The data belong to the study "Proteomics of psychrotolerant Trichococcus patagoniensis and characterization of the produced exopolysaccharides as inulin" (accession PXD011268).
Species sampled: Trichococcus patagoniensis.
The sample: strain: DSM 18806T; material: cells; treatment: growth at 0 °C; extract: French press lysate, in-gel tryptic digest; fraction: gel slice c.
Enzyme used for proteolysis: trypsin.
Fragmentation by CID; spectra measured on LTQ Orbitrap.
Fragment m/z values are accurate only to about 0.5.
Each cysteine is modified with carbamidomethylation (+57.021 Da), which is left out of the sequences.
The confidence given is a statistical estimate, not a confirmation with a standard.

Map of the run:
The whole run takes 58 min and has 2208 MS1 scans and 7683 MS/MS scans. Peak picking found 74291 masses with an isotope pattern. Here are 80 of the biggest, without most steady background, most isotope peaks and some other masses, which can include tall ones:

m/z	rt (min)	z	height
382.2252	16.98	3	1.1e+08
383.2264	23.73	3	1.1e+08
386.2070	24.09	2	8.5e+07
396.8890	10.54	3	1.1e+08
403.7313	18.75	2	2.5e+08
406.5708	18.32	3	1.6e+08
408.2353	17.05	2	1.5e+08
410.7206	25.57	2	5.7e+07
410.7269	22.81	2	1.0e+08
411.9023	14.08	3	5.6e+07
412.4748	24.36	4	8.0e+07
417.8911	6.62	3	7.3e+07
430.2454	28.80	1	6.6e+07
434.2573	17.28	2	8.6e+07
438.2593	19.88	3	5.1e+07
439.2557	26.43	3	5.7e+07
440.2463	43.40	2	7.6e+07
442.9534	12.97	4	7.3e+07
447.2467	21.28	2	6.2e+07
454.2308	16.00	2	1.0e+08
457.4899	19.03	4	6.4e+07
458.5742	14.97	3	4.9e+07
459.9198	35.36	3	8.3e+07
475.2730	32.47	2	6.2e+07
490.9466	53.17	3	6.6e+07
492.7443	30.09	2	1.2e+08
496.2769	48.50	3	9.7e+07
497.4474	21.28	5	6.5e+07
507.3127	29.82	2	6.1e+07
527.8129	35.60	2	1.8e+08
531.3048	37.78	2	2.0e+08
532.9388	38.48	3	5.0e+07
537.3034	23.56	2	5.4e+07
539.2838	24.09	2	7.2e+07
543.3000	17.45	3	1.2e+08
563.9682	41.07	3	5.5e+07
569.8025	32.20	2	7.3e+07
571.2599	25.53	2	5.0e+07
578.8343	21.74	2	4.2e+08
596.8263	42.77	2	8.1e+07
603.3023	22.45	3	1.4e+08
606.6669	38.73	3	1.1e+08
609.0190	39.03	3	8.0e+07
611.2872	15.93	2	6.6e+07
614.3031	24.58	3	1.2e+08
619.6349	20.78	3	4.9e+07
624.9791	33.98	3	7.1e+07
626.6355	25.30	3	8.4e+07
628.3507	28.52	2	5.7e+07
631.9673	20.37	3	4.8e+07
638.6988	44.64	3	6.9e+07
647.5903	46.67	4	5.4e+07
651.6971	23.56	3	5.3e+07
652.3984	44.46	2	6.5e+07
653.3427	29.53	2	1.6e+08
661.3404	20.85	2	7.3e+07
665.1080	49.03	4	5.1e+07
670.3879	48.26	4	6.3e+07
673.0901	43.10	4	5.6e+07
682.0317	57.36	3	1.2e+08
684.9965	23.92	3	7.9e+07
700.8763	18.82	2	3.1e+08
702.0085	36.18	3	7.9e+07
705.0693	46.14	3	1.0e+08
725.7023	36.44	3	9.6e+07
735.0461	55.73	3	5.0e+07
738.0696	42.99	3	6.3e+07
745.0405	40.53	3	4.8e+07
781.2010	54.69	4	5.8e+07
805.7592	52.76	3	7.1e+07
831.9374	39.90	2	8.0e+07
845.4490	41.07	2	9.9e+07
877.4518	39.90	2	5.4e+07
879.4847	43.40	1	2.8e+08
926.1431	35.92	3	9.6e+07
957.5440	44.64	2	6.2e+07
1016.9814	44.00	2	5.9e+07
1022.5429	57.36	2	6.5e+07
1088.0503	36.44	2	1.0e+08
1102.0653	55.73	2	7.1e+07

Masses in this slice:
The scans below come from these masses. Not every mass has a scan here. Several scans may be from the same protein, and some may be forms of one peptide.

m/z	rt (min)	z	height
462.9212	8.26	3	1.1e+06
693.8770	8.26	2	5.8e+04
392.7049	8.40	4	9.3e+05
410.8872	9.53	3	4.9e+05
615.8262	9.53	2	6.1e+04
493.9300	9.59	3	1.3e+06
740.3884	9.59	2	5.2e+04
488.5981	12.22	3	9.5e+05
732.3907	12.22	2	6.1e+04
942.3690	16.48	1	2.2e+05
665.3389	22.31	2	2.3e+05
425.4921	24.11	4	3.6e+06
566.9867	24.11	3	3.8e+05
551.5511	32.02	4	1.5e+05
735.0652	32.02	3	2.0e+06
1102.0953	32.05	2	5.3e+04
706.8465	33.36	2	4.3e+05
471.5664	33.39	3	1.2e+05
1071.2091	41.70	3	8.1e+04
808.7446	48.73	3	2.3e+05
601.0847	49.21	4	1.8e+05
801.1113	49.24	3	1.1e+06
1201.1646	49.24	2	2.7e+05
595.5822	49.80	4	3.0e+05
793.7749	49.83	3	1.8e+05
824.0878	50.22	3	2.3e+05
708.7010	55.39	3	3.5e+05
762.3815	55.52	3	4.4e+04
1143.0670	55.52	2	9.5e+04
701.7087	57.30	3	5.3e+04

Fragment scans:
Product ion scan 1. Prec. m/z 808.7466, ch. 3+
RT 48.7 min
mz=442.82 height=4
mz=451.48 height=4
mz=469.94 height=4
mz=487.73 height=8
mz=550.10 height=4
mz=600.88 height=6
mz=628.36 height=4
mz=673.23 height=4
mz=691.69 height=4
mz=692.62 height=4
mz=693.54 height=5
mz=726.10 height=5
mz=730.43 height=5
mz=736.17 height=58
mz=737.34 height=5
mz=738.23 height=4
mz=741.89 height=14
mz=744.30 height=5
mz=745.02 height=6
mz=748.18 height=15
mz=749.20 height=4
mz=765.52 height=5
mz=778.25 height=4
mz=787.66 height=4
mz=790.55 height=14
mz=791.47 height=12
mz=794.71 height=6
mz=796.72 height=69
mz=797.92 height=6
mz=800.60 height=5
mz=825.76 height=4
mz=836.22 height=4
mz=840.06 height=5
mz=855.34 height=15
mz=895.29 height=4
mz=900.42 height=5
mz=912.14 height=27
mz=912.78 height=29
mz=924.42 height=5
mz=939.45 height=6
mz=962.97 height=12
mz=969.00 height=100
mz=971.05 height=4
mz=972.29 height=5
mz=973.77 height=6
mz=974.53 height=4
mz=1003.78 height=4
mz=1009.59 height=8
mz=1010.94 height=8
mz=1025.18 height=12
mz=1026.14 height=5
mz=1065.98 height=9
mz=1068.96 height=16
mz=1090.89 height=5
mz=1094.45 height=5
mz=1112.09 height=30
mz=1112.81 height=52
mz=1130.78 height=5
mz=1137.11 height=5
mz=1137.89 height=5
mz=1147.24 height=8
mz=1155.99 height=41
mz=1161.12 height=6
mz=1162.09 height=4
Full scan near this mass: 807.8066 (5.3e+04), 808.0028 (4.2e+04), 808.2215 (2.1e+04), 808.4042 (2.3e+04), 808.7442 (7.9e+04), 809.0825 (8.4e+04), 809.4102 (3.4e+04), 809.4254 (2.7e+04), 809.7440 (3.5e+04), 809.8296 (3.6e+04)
Peptide call: ISSSLLNDVLMDAVAHNPTPSDK
Estimated probability: 99%
Source protein: GTPase Der (der, A0A2T5ILJ8)
Explained peaks: 748.18 y14++ | 855.34 y16++ | 895.29 y8+ | 912.78 y17++ | 969.00 y18++ | 1068.96 y20++ | 1112.81 y21++ | 1155.99 y22++

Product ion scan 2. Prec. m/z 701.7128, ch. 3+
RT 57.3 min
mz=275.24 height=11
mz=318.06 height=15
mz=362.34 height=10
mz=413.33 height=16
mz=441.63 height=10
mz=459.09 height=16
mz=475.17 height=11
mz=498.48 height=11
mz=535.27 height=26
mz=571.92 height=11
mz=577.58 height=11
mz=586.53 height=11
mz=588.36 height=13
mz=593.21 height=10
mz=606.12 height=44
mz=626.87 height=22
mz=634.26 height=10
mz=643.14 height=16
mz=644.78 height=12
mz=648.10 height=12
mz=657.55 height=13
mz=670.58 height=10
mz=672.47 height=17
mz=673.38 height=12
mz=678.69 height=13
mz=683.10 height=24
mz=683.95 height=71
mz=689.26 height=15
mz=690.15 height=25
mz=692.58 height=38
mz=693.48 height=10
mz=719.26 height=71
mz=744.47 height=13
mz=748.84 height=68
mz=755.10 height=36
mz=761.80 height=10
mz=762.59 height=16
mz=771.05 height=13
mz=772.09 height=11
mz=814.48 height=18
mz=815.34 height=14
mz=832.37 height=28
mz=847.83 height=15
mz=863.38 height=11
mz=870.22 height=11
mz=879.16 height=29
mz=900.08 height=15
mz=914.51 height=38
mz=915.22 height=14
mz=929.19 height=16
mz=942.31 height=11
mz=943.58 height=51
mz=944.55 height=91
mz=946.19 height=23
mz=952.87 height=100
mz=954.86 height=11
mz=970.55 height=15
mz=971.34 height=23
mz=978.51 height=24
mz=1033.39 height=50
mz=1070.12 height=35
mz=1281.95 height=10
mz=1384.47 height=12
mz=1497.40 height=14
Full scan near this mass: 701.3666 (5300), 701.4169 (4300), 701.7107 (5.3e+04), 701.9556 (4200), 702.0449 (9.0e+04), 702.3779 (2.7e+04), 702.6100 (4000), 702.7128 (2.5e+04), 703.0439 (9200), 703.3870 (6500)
Peptide call: VVTATEAVEAVSNILMEAGAK
Estimated probability: 99%
Source protein: Ribosomal protein L11 methyltransferase (prmA, A0A2T5IKE9)
Explained peaks: 475.17 y5+ | 593.21 y12-H2O++ | 606.12 y6+ | 683.95 b14-H2O++ | 692.58 b14++ | 719.26 y7+ | 832.37 y8+ | 943.58 b19++ | 952.87 y19++ | 971.34 b10+ | 1033.39 y10+ | 1384.47 b14+

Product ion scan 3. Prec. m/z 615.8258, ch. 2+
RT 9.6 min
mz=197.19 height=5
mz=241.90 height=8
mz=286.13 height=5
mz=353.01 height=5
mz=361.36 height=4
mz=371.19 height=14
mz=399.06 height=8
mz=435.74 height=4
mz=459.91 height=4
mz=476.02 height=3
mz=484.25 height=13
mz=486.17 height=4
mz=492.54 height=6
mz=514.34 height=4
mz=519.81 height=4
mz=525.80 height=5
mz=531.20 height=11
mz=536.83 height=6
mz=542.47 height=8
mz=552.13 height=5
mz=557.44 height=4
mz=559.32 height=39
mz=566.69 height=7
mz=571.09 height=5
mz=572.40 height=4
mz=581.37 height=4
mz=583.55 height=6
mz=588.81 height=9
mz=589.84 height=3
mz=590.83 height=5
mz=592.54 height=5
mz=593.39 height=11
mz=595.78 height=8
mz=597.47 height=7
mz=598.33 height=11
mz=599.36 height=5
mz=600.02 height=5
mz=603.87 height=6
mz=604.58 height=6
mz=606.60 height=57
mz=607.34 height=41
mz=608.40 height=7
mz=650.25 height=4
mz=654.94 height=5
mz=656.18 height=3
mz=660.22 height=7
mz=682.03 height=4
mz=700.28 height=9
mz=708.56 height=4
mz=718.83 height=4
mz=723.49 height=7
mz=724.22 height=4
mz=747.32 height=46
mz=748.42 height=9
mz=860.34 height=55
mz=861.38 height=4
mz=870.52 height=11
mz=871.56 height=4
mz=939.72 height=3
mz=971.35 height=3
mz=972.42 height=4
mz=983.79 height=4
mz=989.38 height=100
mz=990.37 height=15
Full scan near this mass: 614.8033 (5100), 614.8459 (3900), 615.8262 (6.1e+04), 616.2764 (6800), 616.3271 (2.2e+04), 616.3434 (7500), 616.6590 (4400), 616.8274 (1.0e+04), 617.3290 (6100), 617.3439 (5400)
Peptide call: IKEISENQNR
Estimated probability: 99%
Source protein: GTPase Der (der, A0A2T5ILJ8)
Explained peaks: 371.19 b3+ | 484.25 b4+ | 531.20 y4+ | 559.32 y9++ | 606.60 parent-H2O++ | 660.22 y5+ | 700.28 b6+ | 747.32 y6+ | 748.42 y6+ 13C | 860.34 y7+ | 861.38 y7+ 13C | 971.35 y8-H2O+ | 972.42 y8-NH3+ | 989.38 y8+ | 990.37 y8+ 13C

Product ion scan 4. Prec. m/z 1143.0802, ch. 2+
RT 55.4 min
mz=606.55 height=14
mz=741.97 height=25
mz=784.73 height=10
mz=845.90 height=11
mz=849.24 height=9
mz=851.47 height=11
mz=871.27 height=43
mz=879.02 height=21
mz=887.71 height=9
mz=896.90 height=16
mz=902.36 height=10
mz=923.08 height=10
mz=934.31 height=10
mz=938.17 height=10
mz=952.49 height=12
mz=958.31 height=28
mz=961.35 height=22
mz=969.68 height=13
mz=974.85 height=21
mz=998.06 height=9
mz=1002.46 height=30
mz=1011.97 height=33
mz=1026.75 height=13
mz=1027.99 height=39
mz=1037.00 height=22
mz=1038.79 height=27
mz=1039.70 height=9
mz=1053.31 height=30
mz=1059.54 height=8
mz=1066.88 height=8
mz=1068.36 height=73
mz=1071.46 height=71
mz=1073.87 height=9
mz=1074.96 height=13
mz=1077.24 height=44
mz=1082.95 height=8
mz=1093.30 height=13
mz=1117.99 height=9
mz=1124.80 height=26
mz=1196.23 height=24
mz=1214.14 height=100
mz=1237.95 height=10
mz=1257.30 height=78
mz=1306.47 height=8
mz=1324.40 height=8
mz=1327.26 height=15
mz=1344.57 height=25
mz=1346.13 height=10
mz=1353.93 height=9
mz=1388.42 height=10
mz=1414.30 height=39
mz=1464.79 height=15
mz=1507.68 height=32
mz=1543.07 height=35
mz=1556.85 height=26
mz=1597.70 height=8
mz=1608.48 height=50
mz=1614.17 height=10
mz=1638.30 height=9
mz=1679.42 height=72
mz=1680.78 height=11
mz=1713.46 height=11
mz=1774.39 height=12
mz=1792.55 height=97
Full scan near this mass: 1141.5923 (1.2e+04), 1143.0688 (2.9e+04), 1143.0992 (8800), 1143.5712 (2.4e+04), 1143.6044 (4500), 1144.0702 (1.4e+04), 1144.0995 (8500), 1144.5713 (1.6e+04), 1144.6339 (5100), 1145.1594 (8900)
Peptide call: LTNKDVAESIGESYTAIETML
Estimated probability: 90%
Source protein: Alanine dehydrogenase (C8U37_10420, A0A2T5INL8)
Explained peaks: 741.97 b7+ | 871.27 b8+ | 896.90 b17++ | 923.08 y8-H2O+ | 958.31 b9+ | 961.35 b18++ | 1011.97 b19++ | 1053.31 b10-H2O+ | 1071.46 b10+ | 1077.24 b20++ or y20-H2O++ | 1196.23 y11-H2O+ | 1214.14 y11+ | 1257.30 b12+ | 1327.26 y12+ | 1344.57 b13+ | 1414.30 y13+ | 1507.68 b14+ | 1608.48 b15+ | 1679.42 b16+ | 1713.46 y16+ | 1792.55 b17+

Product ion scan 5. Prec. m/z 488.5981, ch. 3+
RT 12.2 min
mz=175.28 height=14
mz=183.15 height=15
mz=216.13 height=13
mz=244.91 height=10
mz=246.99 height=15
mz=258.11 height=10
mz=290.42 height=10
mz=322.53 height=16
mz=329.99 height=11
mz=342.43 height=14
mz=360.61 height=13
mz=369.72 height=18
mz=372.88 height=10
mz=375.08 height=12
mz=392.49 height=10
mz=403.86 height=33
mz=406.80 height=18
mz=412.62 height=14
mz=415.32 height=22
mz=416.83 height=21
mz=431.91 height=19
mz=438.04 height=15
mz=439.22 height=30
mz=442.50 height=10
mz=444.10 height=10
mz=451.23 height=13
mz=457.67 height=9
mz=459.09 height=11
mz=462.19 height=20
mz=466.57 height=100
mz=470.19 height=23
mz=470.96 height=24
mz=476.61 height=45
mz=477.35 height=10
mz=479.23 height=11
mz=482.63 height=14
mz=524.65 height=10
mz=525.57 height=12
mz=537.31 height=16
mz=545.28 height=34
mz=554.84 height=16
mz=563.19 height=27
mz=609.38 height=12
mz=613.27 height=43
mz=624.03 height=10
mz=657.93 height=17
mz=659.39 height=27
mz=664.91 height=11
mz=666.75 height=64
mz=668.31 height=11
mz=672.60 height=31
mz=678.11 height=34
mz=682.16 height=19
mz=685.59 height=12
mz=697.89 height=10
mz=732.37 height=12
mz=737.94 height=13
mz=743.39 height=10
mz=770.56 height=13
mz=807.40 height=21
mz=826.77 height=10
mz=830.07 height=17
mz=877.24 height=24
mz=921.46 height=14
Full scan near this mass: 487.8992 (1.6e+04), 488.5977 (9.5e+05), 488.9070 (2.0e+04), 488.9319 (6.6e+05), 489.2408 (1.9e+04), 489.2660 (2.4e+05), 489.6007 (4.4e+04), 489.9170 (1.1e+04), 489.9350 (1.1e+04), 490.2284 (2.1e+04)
Peptide call: MDKVIAKDTTVDK
Estimated probability: 99%
Source protein: RNA-binding protein KhpB (khpB, A0A2T5IIM1)
Explained peaks: 244.91 y2-NH3+ | 246.99 b2+ | 375.08 b3+ | 403.86 y7++ | 439.22 y8++ | 444.10 y4-H2O+ | 451.23 b8++ | 462.19 y4+ | 482.63 parent-H2O+++ | 545.28 y10++ | 563.19 y5+ | 609.38 y11++ | 659.39 b12++ | 666.75 y12++ | 678.11 y6+ | 877.24 y8+

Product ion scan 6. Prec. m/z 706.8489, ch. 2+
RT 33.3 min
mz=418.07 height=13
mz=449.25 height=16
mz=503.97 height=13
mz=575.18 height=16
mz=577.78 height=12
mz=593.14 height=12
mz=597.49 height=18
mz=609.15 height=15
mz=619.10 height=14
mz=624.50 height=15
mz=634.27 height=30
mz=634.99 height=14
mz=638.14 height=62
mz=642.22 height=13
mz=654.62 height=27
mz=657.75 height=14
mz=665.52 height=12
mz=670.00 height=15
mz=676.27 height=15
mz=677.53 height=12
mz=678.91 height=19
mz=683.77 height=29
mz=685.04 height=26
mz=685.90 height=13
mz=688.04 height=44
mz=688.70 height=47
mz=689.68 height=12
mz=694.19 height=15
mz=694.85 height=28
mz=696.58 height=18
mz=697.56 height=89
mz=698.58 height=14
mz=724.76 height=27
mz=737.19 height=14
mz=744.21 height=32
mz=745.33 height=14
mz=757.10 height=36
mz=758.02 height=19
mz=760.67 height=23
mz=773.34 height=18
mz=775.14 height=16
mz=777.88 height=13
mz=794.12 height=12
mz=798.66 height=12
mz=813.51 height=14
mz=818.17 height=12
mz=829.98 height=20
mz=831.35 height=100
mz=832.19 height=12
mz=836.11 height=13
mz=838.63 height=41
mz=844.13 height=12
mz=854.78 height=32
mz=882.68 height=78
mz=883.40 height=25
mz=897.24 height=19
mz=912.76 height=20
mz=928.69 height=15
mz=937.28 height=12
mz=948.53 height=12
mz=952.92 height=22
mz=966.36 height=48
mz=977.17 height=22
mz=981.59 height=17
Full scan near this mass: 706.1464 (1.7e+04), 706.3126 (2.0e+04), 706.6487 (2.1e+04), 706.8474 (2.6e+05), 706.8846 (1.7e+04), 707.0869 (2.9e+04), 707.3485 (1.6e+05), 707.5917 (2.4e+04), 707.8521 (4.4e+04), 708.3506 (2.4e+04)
Peptide call: FADIGATVSDNFR
Estimated probability: 99%
Source protein: Phosphopentomutase (deoB, A0A2T5ILM8)
Explained peaks: 418.07 y3-H2O+ | 503.97 b5+ | 575.18 b6+ | 638.14 y5+ | 676.27 b7+ | 697.56 parent-H2O++ | 737.19 y6+ | 966.36 y9+

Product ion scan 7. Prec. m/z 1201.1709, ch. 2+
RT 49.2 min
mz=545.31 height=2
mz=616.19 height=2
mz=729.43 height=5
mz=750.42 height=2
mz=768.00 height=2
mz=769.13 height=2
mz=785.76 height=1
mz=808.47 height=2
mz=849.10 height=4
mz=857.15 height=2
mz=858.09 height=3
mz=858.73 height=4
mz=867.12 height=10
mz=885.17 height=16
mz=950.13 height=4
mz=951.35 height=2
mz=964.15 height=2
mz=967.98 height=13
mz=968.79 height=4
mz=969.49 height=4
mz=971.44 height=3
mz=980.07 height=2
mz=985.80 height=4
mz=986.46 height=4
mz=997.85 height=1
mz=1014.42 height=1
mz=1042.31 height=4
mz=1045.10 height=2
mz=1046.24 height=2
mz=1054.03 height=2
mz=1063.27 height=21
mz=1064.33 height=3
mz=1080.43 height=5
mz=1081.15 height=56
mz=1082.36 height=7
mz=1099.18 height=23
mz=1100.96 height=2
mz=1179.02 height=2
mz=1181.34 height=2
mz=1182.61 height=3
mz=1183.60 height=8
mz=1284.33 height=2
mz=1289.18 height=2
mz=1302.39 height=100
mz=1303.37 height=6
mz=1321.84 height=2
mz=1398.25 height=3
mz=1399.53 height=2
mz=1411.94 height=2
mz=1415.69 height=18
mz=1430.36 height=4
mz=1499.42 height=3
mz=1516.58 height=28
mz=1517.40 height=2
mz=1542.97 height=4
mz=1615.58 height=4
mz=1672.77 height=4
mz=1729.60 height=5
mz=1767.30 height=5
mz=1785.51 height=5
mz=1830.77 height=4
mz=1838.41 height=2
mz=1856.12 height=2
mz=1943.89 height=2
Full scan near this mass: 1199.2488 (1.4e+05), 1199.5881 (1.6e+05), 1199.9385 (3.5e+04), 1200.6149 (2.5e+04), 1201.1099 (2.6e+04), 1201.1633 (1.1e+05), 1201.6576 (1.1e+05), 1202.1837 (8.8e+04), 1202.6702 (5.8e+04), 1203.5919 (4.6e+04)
Peptide call: TATIALTNVTLPYALEIANQGAR
Estimated probability: 99%
Source protein: Alanine dehydrogenase (C8U37_10420, A0A2T5INL8)
Explained peaks: 616.19 y6+ | 769.13 b8-NH3+ | 857.15 a9+ | 858.09 y8+ | 867.12 b9-H2O+ | 885.17 b9+ | 971.44 y9+ | 986.46 b10+ | 1042.31 y10+ | 1081.15 b11-H2O+ | 1099.18 b11+ | 1302.39 y12+ | 1303.37 y12+ 13C | 1415.69 y13+ | 1430.36 b14+ | 1499.42 y14-NH3+ | 1516.58 y14+ | 1517.40 y14+ 13C | 1615.58 y15+ | 1672.77 b16+ | 1729.60 y16+ | 1830.77 y17+ | 1943.89 y18+

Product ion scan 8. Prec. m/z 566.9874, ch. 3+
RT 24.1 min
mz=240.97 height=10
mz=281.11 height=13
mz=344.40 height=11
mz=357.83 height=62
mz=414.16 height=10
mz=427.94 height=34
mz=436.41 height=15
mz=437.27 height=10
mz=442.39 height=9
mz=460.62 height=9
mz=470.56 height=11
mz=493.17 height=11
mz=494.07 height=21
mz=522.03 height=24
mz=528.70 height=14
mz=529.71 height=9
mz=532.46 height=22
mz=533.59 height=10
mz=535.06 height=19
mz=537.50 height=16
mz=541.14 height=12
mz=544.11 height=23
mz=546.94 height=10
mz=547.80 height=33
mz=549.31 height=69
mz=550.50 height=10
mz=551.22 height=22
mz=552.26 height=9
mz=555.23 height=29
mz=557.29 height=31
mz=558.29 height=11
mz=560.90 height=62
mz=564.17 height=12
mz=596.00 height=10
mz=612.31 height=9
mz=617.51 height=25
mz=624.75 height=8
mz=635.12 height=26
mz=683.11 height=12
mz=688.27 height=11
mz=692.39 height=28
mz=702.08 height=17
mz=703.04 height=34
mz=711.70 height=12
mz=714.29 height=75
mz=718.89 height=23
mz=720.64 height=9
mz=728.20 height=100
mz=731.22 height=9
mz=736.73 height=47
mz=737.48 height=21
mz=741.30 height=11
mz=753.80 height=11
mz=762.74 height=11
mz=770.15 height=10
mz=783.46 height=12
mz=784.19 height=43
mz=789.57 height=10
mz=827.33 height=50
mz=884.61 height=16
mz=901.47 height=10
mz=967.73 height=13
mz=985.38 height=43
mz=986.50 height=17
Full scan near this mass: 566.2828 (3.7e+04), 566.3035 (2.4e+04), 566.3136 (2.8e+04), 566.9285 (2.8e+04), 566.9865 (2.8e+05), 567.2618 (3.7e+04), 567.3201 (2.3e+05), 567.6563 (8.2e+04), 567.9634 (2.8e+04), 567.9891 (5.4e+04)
Peptide call: IIARPYIGTPGHFTR
Estimated probability: 99%
Source protein: Phosphopentomutase (deoB, A0A2T5ILM8)
Explained peaks: 357.83 b6++ or y6++ | 414.16 b7++ | 493.17 y9++ or b9++ | 551.22 b5+ | 552.26 b5+ 13C | 560.90 parent-H2O+++ | 714.29 y6+ or b6+ | 736.73 y13++ | 762.74 b14++ | 827.33 b7+ | 985.38 y9+ | 986.50 y9+ 13C

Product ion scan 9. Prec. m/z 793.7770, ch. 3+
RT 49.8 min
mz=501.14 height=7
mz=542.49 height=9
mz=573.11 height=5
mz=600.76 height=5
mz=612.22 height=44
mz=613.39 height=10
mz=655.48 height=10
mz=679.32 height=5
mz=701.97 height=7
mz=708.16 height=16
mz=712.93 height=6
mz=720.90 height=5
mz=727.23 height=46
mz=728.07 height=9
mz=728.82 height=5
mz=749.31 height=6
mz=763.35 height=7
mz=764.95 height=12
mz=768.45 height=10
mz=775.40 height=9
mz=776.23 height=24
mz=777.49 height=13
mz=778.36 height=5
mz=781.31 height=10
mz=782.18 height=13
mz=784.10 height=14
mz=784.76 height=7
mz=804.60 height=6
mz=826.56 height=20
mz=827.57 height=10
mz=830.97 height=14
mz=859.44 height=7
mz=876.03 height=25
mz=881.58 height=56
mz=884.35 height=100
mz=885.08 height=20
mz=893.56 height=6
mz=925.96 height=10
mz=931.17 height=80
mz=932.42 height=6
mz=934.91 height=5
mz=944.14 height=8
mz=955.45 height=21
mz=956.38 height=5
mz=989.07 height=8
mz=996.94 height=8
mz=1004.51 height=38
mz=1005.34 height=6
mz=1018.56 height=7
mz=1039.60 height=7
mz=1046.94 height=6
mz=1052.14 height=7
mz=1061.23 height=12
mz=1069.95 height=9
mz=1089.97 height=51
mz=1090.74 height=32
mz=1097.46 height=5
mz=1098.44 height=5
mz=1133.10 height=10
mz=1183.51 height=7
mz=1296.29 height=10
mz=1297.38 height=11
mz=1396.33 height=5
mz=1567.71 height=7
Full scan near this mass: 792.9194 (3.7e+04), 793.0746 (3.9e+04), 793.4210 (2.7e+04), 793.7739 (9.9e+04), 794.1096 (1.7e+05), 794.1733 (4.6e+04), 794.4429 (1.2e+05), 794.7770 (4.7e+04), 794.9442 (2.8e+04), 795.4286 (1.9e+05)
Peptide call: SLGNFVTVHDILKEVDPQVLR
Estimated probability: 99%
Source protein: Cysteine--tRNA ligase (cysS, A0A2T5IJH0)
Explained peaks: 501.14 b5-H2O+ | 542.49 y9++ | 612.22 y5+ | 613.39 y5+ 13C | 655.48 y11++ | 708.16 y18+++ | 727.23 y6+ | 728.07 y6+ 13C | 764.95 y20+++ | 768.45 b14-H2O++ | 777.49 b14++ | 781.31 y13++ | 826.56 y7+ | 827.57 y7+ 13C | 830.97 y14++ | 881.58 y15++ | 884.35 b16++ | 931.17 y16++ | 955.45 y8+ or b9+ | 996.94 b18++ | 1004.51 y17++ | 1089.97 y19++ | 1183.51 b11+

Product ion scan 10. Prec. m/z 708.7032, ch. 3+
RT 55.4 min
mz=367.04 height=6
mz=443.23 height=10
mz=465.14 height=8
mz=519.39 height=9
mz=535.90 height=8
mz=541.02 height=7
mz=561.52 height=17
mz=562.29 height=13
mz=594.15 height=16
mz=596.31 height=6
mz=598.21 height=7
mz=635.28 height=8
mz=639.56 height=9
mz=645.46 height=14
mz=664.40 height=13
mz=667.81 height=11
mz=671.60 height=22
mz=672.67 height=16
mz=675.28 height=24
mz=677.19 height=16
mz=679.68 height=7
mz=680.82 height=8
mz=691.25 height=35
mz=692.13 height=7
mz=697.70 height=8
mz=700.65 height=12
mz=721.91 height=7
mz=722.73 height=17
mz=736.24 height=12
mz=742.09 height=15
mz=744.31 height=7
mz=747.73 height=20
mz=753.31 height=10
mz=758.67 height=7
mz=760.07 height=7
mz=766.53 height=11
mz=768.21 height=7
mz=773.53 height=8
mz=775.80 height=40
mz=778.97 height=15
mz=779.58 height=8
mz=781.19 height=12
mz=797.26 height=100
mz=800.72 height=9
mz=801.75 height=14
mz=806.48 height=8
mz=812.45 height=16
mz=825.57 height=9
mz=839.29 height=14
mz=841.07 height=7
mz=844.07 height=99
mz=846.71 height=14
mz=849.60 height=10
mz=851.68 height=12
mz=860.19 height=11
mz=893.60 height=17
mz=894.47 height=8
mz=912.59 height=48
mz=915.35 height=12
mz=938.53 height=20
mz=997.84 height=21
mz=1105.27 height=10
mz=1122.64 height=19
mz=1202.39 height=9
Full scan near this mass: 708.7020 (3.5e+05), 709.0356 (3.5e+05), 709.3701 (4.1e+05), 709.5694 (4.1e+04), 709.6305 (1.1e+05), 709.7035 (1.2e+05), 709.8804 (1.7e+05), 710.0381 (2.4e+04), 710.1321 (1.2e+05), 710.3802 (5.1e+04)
Peptide call: EFQYLSYAPIMYVSAITK
Estimated probability: 98%
Source protein: GTPase Der (der, A0A2T5ILJ8)
Explained peaks: 519.39 y5+ | 722.73 y13++ | 768.21 b6+ | 778.97 y14++ | 912.59 y8+ | 1122.64 y10+

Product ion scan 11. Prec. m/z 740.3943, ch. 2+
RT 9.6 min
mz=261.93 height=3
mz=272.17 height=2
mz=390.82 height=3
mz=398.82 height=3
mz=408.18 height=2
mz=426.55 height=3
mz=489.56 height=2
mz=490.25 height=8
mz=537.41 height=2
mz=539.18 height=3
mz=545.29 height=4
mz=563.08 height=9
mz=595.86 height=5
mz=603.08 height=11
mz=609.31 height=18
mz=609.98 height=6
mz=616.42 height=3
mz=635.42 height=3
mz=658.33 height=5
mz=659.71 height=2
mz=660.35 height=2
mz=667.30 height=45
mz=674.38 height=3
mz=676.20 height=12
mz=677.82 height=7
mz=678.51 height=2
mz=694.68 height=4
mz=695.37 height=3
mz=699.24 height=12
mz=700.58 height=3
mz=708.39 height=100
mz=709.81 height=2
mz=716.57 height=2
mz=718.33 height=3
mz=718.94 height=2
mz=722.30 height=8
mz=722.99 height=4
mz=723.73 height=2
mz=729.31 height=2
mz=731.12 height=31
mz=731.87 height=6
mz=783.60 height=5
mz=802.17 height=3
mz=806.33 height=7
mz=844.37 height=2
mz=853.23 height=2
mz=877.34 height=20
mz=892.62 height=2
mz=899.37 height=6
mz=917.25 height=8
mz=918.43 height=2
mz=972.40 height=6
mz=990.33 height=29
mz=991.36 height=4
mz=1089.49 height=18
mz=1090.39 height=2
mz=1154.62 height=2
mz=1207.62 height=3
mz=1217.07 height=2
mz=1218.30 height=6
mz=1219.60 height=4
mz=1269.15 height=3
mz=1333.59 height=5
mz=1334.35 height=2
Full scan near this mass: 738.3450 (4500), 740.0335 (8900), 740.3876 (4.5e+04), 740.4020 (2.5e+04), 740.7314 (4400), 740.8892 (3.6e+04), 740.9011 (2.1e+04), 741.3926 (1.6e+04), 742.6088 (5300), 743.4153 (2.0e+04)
Compared with scan 5, the neutral mass is about 16.00 Da heavier. Shared peaks include that scan's y5+, y8+ and y11++. Moved by the same mass: scan 5's b3+ to 390.82.
Peptide call: M[+15.9949]DKVIAKDTTVDK
Estimated probability: 99%
Source protein: RNA-binding protein KhpB (khpB, A0A2T5IIM1)
Explained peaks: 261.93 y2+ | 390.82 b3+ | 490.25 b4+ | 563.08 y5+ | 603.08 b5+ | 609.31 y11++ | 667.30 b12++ or y12++ | 674.38 b6+ | 731.12 parent-H2O++ | 802.17 b7+ | 806.33 y7+ | 877.34 y8+ | 899.37 b8-H2O+ | 917.25 b8+ | 918.43 b8+ 13C | 972.40 y9-H2O+ | 990.33 y9+ | 991.36 y9+ 13C | 1089.49 y10+ | 1090.39 y10+ 13C | 1218.30 b11+ | 1333.59 b12+

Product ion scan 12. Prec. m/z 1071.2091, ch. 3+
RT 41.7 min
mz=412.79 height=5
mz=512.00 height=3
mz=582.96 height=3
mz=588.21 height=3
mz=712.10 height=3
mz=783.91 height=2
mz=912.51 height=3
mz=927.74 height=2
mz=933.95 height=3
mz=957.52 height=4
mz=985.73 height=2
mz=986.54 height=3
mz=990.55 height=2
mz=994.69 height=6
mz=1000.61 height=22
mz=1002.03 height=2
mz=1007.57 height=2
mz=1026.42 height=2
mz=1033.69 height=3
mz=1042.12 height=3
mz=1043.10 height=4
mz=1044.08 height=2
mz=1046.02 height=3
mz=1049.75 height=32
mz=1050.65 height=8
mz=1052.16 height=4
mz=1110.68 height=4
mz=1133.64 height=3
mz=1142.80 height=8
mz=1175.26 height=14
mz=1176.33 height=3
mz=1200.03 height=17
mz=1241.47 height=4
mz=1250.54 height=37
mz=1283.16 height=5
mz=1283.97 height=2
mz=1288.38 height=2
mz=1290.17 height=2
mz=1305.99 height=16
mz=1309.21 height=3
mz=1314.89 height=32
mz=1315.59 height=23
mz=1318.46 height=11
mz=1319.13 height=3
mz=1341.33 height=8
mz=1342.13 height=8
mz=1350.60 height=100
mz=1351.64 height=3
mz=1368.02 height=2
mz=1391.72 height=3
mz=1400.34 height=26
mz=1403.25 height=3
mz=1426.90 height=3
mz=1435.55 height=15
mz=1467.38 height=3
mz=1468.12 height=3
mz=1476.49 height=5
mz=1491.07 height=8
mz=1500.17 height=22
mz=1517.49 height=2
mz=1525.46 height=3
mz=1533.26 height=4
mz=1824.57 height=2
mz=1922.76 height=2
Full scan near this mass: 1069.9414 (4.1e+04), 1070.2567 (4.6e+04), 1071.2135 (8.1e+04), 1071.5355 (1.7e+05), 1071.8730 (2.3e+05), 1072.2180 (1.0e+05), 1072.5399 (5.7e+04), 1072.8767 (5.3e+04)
Peptide call: LVEAVAETDEALM[+15.9949]EKYLDGEEITKEELK
Estimated probability: 99%
Source protein: Elongation factor G (fusA, A0A2T5IP98)
Explained peaks: 412.79 b4+ | 512.00 b5+ | 582.96 b6+ | 588.21 y10++ | 712.10 b7+ | 783.91 y13++ | 912.51 y15++ | 985.73 y16++ | 1000.61 y26+++ | 1042.12 y17++ | 1142.80 y19++ | 1175.26 y10+ | 1200.03 y20++ | 1250.54 y21++ | 1305.99 y22-H2O++ | 1314.89 y22++ | 1341.33 y23-H2O++ | 1350.60 y23++ | 1400.34 y24++ | 1435.55 y25++ | 1467.38 b26-H2O++ | 1476.49 b26++ | 1491.07 y26-H2O++ | 1500.17 y26++ | 1517.49 b14+ | 1533.26 b27++

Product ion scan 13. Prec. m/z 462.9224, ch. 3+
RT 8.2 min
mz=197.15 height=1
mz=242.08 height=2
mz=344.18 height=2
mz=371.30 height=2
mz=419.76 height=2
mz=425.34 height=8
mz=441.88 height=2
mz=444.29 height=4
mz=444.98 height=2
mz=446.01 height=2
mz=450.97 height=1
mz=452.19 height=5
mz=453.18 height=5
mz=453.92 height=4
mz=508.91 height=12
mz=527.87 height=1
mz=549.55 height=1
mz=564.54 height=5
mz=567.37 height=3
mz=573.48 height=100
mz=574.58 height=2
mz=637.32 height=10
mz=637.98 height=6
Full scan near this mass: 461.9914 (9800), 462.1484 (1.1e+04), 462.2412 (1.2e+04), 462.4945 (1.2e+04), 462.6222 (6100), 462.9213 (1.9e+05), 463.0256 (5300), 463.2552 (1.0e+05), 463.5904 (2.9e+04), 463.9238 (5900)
Peptide call: IKEISENQNRR
Estimated probability: 99%
Source protein: GTPase Der (der, A0A2T5ILJ8)
Explained peaks: 344.18 y5++ | 425.34 y10+++ | 452.19 y7++ | 508.91 y8++ | 573.48 y9++ or y4+ | 637.32 y10++

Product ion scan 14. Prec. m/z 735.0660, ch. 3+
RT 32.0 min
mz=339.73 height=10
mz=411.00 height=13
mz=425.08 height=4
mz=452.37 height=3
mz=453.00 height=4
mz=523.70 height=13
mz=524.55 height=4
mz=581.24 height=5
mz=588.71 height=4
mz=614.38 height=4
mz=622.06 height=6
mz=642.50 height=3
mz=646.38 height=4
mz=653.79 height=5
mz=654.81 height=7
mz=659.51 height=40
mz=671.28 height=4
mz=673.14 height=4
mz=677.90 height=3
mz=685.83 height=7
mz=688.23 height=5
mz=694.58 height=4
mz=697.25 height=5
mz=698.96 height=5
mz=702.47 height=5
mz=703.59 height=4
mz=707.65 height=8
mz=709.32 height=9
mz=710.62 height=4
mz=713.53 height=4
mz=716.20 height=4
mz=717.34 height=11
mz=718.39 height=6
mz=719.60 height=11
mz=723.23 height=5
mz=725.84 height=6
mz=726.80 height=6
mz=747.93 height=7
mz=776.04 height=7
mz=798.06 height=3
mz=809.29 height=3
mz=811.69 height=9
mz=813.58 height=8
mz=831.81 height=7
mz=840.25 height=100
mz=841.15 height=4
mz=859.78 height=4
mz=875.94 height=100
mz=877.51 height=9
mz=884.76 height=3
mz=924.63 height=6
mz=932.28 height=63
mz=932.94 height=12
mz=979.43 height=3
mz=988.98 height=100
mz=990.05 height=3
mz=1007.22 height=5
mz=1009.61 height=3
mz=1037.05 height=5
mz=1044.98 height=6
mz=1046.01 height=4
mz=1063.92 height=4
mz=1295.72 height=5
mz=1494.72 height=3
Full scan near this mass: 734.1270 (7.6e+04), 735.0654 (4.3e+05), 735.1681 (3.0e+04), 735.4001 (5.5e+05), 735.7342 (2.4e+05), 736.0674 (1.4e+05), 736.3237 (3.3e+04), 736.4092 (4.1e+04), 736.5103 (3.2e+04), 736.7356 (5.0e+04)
Peptide call: ILLIAGQGETLQDAQDKAYR
Estimated probability: 90%
Source protein: Phosphoribosylamine--glycine ligase (purD, A0A2T5IIJ8)
Explained peaks: 654.81 y11++ | 709.32 b7+ | 719.60 y12++ | 747.93 y13++ | 811.69 y14++ | 840.25 y15++ | 875.94 y16++ | 877.51 b9-H2O+ | 932.28 y17++ | 988.98 y18++ | 1494.72 y13+

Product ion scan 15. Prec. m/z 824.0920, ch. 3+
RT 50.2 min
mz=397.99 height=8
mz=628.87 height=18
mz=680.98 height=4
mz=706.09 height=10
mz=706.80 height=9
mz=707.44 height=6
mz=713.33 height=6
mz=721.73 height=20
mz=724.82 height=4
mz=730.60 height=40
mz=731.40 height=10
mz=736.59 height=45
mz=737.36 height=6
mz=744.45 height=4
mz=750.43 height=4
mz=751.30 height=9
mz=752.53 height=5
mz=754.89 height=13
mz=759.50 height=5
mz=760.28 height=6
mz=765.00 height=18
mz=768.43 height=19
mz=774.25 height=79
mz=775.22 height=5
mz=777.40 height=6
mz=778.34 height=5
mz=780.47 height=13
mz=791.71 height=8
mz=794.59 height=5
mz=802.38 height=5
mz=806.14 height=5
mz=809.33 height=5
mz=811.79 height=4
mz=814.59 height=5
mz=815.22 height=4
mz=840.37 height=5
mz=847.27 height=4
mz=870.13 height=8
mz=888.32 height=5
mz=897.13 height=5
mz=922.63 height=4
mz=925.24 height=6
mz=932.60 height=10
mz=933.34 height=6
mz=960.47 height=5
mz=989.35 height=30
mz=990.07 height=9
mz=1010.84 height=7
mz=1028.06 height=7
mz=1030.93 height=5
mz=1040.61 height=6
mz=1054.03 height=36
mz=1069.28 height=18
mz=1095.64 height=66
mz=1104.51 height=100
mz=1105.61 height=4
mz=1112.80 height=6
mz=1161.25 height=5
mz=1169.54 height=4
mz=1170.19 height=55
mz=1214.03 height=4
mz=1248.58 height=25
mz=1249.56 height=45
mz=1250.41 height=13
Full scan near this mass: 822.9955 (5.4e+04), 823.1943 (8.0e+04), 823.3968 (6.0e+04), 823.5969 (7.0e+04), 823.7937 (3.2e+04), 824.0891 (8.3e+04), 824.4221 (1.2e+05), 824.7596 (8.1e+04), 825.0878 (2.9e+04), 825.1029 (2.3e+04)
Relative to scan 4, the neutral mass is about 185.11 Da heavier. Moved by the same mass, divided by the ion's charge: that scan's b17++ to 989.35 (b19++ here), b18++ to 1054.03 (b20++ here), b19++ to 1104.51 (b21++ here).
Peptide call: GKLTNKDVAESIGESYTAIETML
Estimated probability: 90%
Source protein: Alanine dehydrogenase (C8U37_10420, A0A2T5INL8)
Explained peaks: 628.87 b12++ | 721.73 b14++ | 780.47 b22+++ | 989.35 b19++ | 1054.03 b20++ | 1095.64 b21-H2O++ | 1104.51 b21++ | 1170.19 b22++

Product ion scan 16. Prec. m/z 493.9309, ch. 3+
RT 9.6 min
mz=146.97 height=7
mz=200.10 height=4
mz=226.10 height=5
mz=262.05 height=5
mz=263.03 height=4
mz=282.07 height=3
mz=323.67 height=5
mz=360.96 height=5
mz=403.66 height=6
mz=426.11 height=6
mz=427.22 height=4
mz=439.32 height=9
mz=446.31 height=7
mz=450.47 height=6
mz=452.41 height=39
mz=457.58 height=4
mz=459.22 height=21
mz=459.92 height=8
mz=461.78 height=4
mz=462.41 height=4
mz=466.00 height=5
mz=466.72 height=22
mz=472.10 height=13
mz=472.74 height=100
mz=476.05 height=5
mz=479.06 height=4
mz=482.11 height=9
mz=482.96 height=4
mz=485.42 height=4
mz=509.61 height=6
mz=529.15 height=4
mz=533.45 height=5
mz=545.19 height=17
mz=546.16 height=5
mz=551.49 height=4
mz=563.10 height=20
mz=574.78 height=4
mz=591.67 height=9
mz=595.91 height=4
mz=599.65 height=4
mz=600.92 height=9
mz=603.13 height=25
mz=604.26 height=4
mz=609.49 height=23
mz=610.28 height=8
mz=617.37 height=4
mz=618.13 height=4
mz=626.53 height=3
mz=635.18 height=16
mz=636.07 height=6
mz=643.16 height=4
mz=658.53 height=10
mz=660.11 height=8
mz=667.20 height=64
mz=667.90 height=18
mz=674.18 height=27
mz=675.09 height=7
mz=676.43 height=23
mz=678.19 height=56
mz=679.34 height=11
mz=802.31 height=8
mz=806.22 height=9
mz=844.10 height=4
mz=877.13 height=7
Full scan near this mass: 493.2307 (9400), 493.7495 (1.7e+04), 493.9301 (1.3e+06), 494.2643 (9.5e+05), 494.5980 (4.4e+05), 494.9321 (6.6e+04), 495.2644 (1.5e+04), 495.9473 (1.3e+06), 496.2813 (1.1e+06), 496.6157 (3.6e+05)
The same neutral mass as scan 11, in a different charge state and at about the same time. The peaks in common include that scan's b5+, b6+, b7+, y2+, y5+ and y7+.
Peptide call: M[+15.9949]DKVIAKDTTVDK
Estimated probability: 99%
Source protein: RNA-binding protein KhpB (khpB, A0A2T5IIM1)
Explained peaks: 146.97 y1+ | 262.05 y2+ | 360.96 y3+ | 403.66 y7++ | 439.32 y8++ | 459.22 b8++ | 472.10 b4-H2O+ | 509.61 b9++ | 545.19 y10++ | 563.10 y5+ | 603.13 b5+ | 604.26 b5+ 13C | 609.49 y11++ or b11++ | 667.20 b12++ or y12++ | 674.18 b6+ | 675.09 b6+ 13C | 678.19 y6+ | 679.34 y6+ 13C | 802.31 b7+ | 806.22 y7+

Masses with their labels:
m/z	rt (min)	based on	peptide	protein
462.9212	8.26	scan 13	IKEISENQNRR	der
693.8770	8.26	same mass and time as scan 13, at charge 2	IKEISENQNRR	der
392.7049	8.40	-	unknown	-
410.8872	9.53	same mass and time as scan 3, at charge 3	IKEISENQNR	der
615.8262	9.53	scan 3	IKEISENQNR	der
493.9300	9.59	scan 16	M[+15.9949]DKVIAKDTTVDK	khpB
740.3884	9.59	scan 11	M[+15.9949]DKVIAKDTTVDK	khpB
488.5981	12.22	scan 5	MDKVIAKDTTVDK	khpB
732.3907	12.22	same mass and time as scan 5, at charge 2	MDKVIAKDTTVDK	khpB
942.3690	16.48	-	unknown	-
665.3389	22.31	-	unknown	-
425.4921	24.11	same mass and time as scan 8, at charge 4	IIARPYIGTPGHFTR	deoB
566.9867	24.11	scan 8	IIARPYIGTPGHFTR	deoB
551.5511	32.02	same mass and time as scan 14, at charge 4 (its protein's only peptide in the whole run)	ILLIAGQGETLQDAQDKAYR	purD (rests on one peptide)
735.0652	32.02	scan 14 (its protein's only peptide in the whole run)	ILLIAGQGETLQDAQDKAYR	purD (rests on one peptide)
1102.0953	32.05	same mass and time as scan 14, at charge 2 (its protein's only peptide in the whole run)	ILLIAGQGETLQDAQDKAYR	purD (rests on one peptide)
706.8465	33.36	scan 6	FADIGATVSDNFR	deoB
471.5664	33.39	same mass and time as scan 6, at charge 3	FADIGATVSDNFR	deoB
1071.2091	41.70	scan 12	LVEAVAETDEALM[+15.9949]EKYLDGEEITKEELK	fusA
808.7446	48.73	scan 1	ISSSLLNDVLMDAVAHNPTPSDK	der
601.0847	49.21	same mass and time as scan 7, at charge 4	TATIALTNVTLPYALEIANQGAR	Alanine dehydrogenase (A0A2T5INL8)
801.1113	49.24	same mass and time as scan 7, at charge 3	TATIALTNVTLPYALEIANQGAR	Alanine dehydrogenase (A0A2T5INL8)
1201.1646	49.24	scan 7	TATIALTNVTLPYALEIANQGAR	Alanine dehydrogenase (A0A2T5INL8)
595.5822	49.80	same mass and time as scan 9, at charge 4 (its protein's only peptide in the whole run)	SLGNFVTVHDILKEVDPQVLR	cysS (rests on one peptide)
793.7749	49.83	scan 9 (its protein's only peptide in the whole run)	SLGNFVTVHDILKEVDPQVLR	cysS (rests on one peptide)
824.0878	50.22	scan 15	GKLTNKDVAESIGESYTAIETML	Alanine dehydrogenase (A0A2T5INL8)
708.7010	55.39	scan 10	EFQYLSYAPIMYVSAITK	der
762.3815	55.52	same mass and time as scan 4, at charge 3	LTNKDVAESIGESYTAIETML	Alanine dehydrogenase (A0A2T5INL8)
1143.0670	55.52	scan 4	LTNKDVAESIGESYTAIETML	Alanine dehydrogenase (A0A2T5INL8)
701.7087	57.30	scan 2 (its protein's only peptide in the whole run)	VVTATEAVEAVSNILMEAGAK	prmA (rests on one peptide)

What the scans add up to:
- Scans 1, 3, 10 and 13: 4 peptides of GTPase Der (der, A0A2T5ILJ8). These scans cover residues 317-334 and 344-377 of its 437 residues.
- Scans 4, 7 and 15: 3 peptides of Alanine dehydrogenase (C8U37_10420, A0A2T5INL8). These scans cover residues 311-333 and 351-373 of its 373 residues.
- Scans 6 and 8: 2 peptides of Phosphopentomutase (deoB, A0A2T5ILM8). These scans cover residues 192-206 and 362-374 of its 389 residues.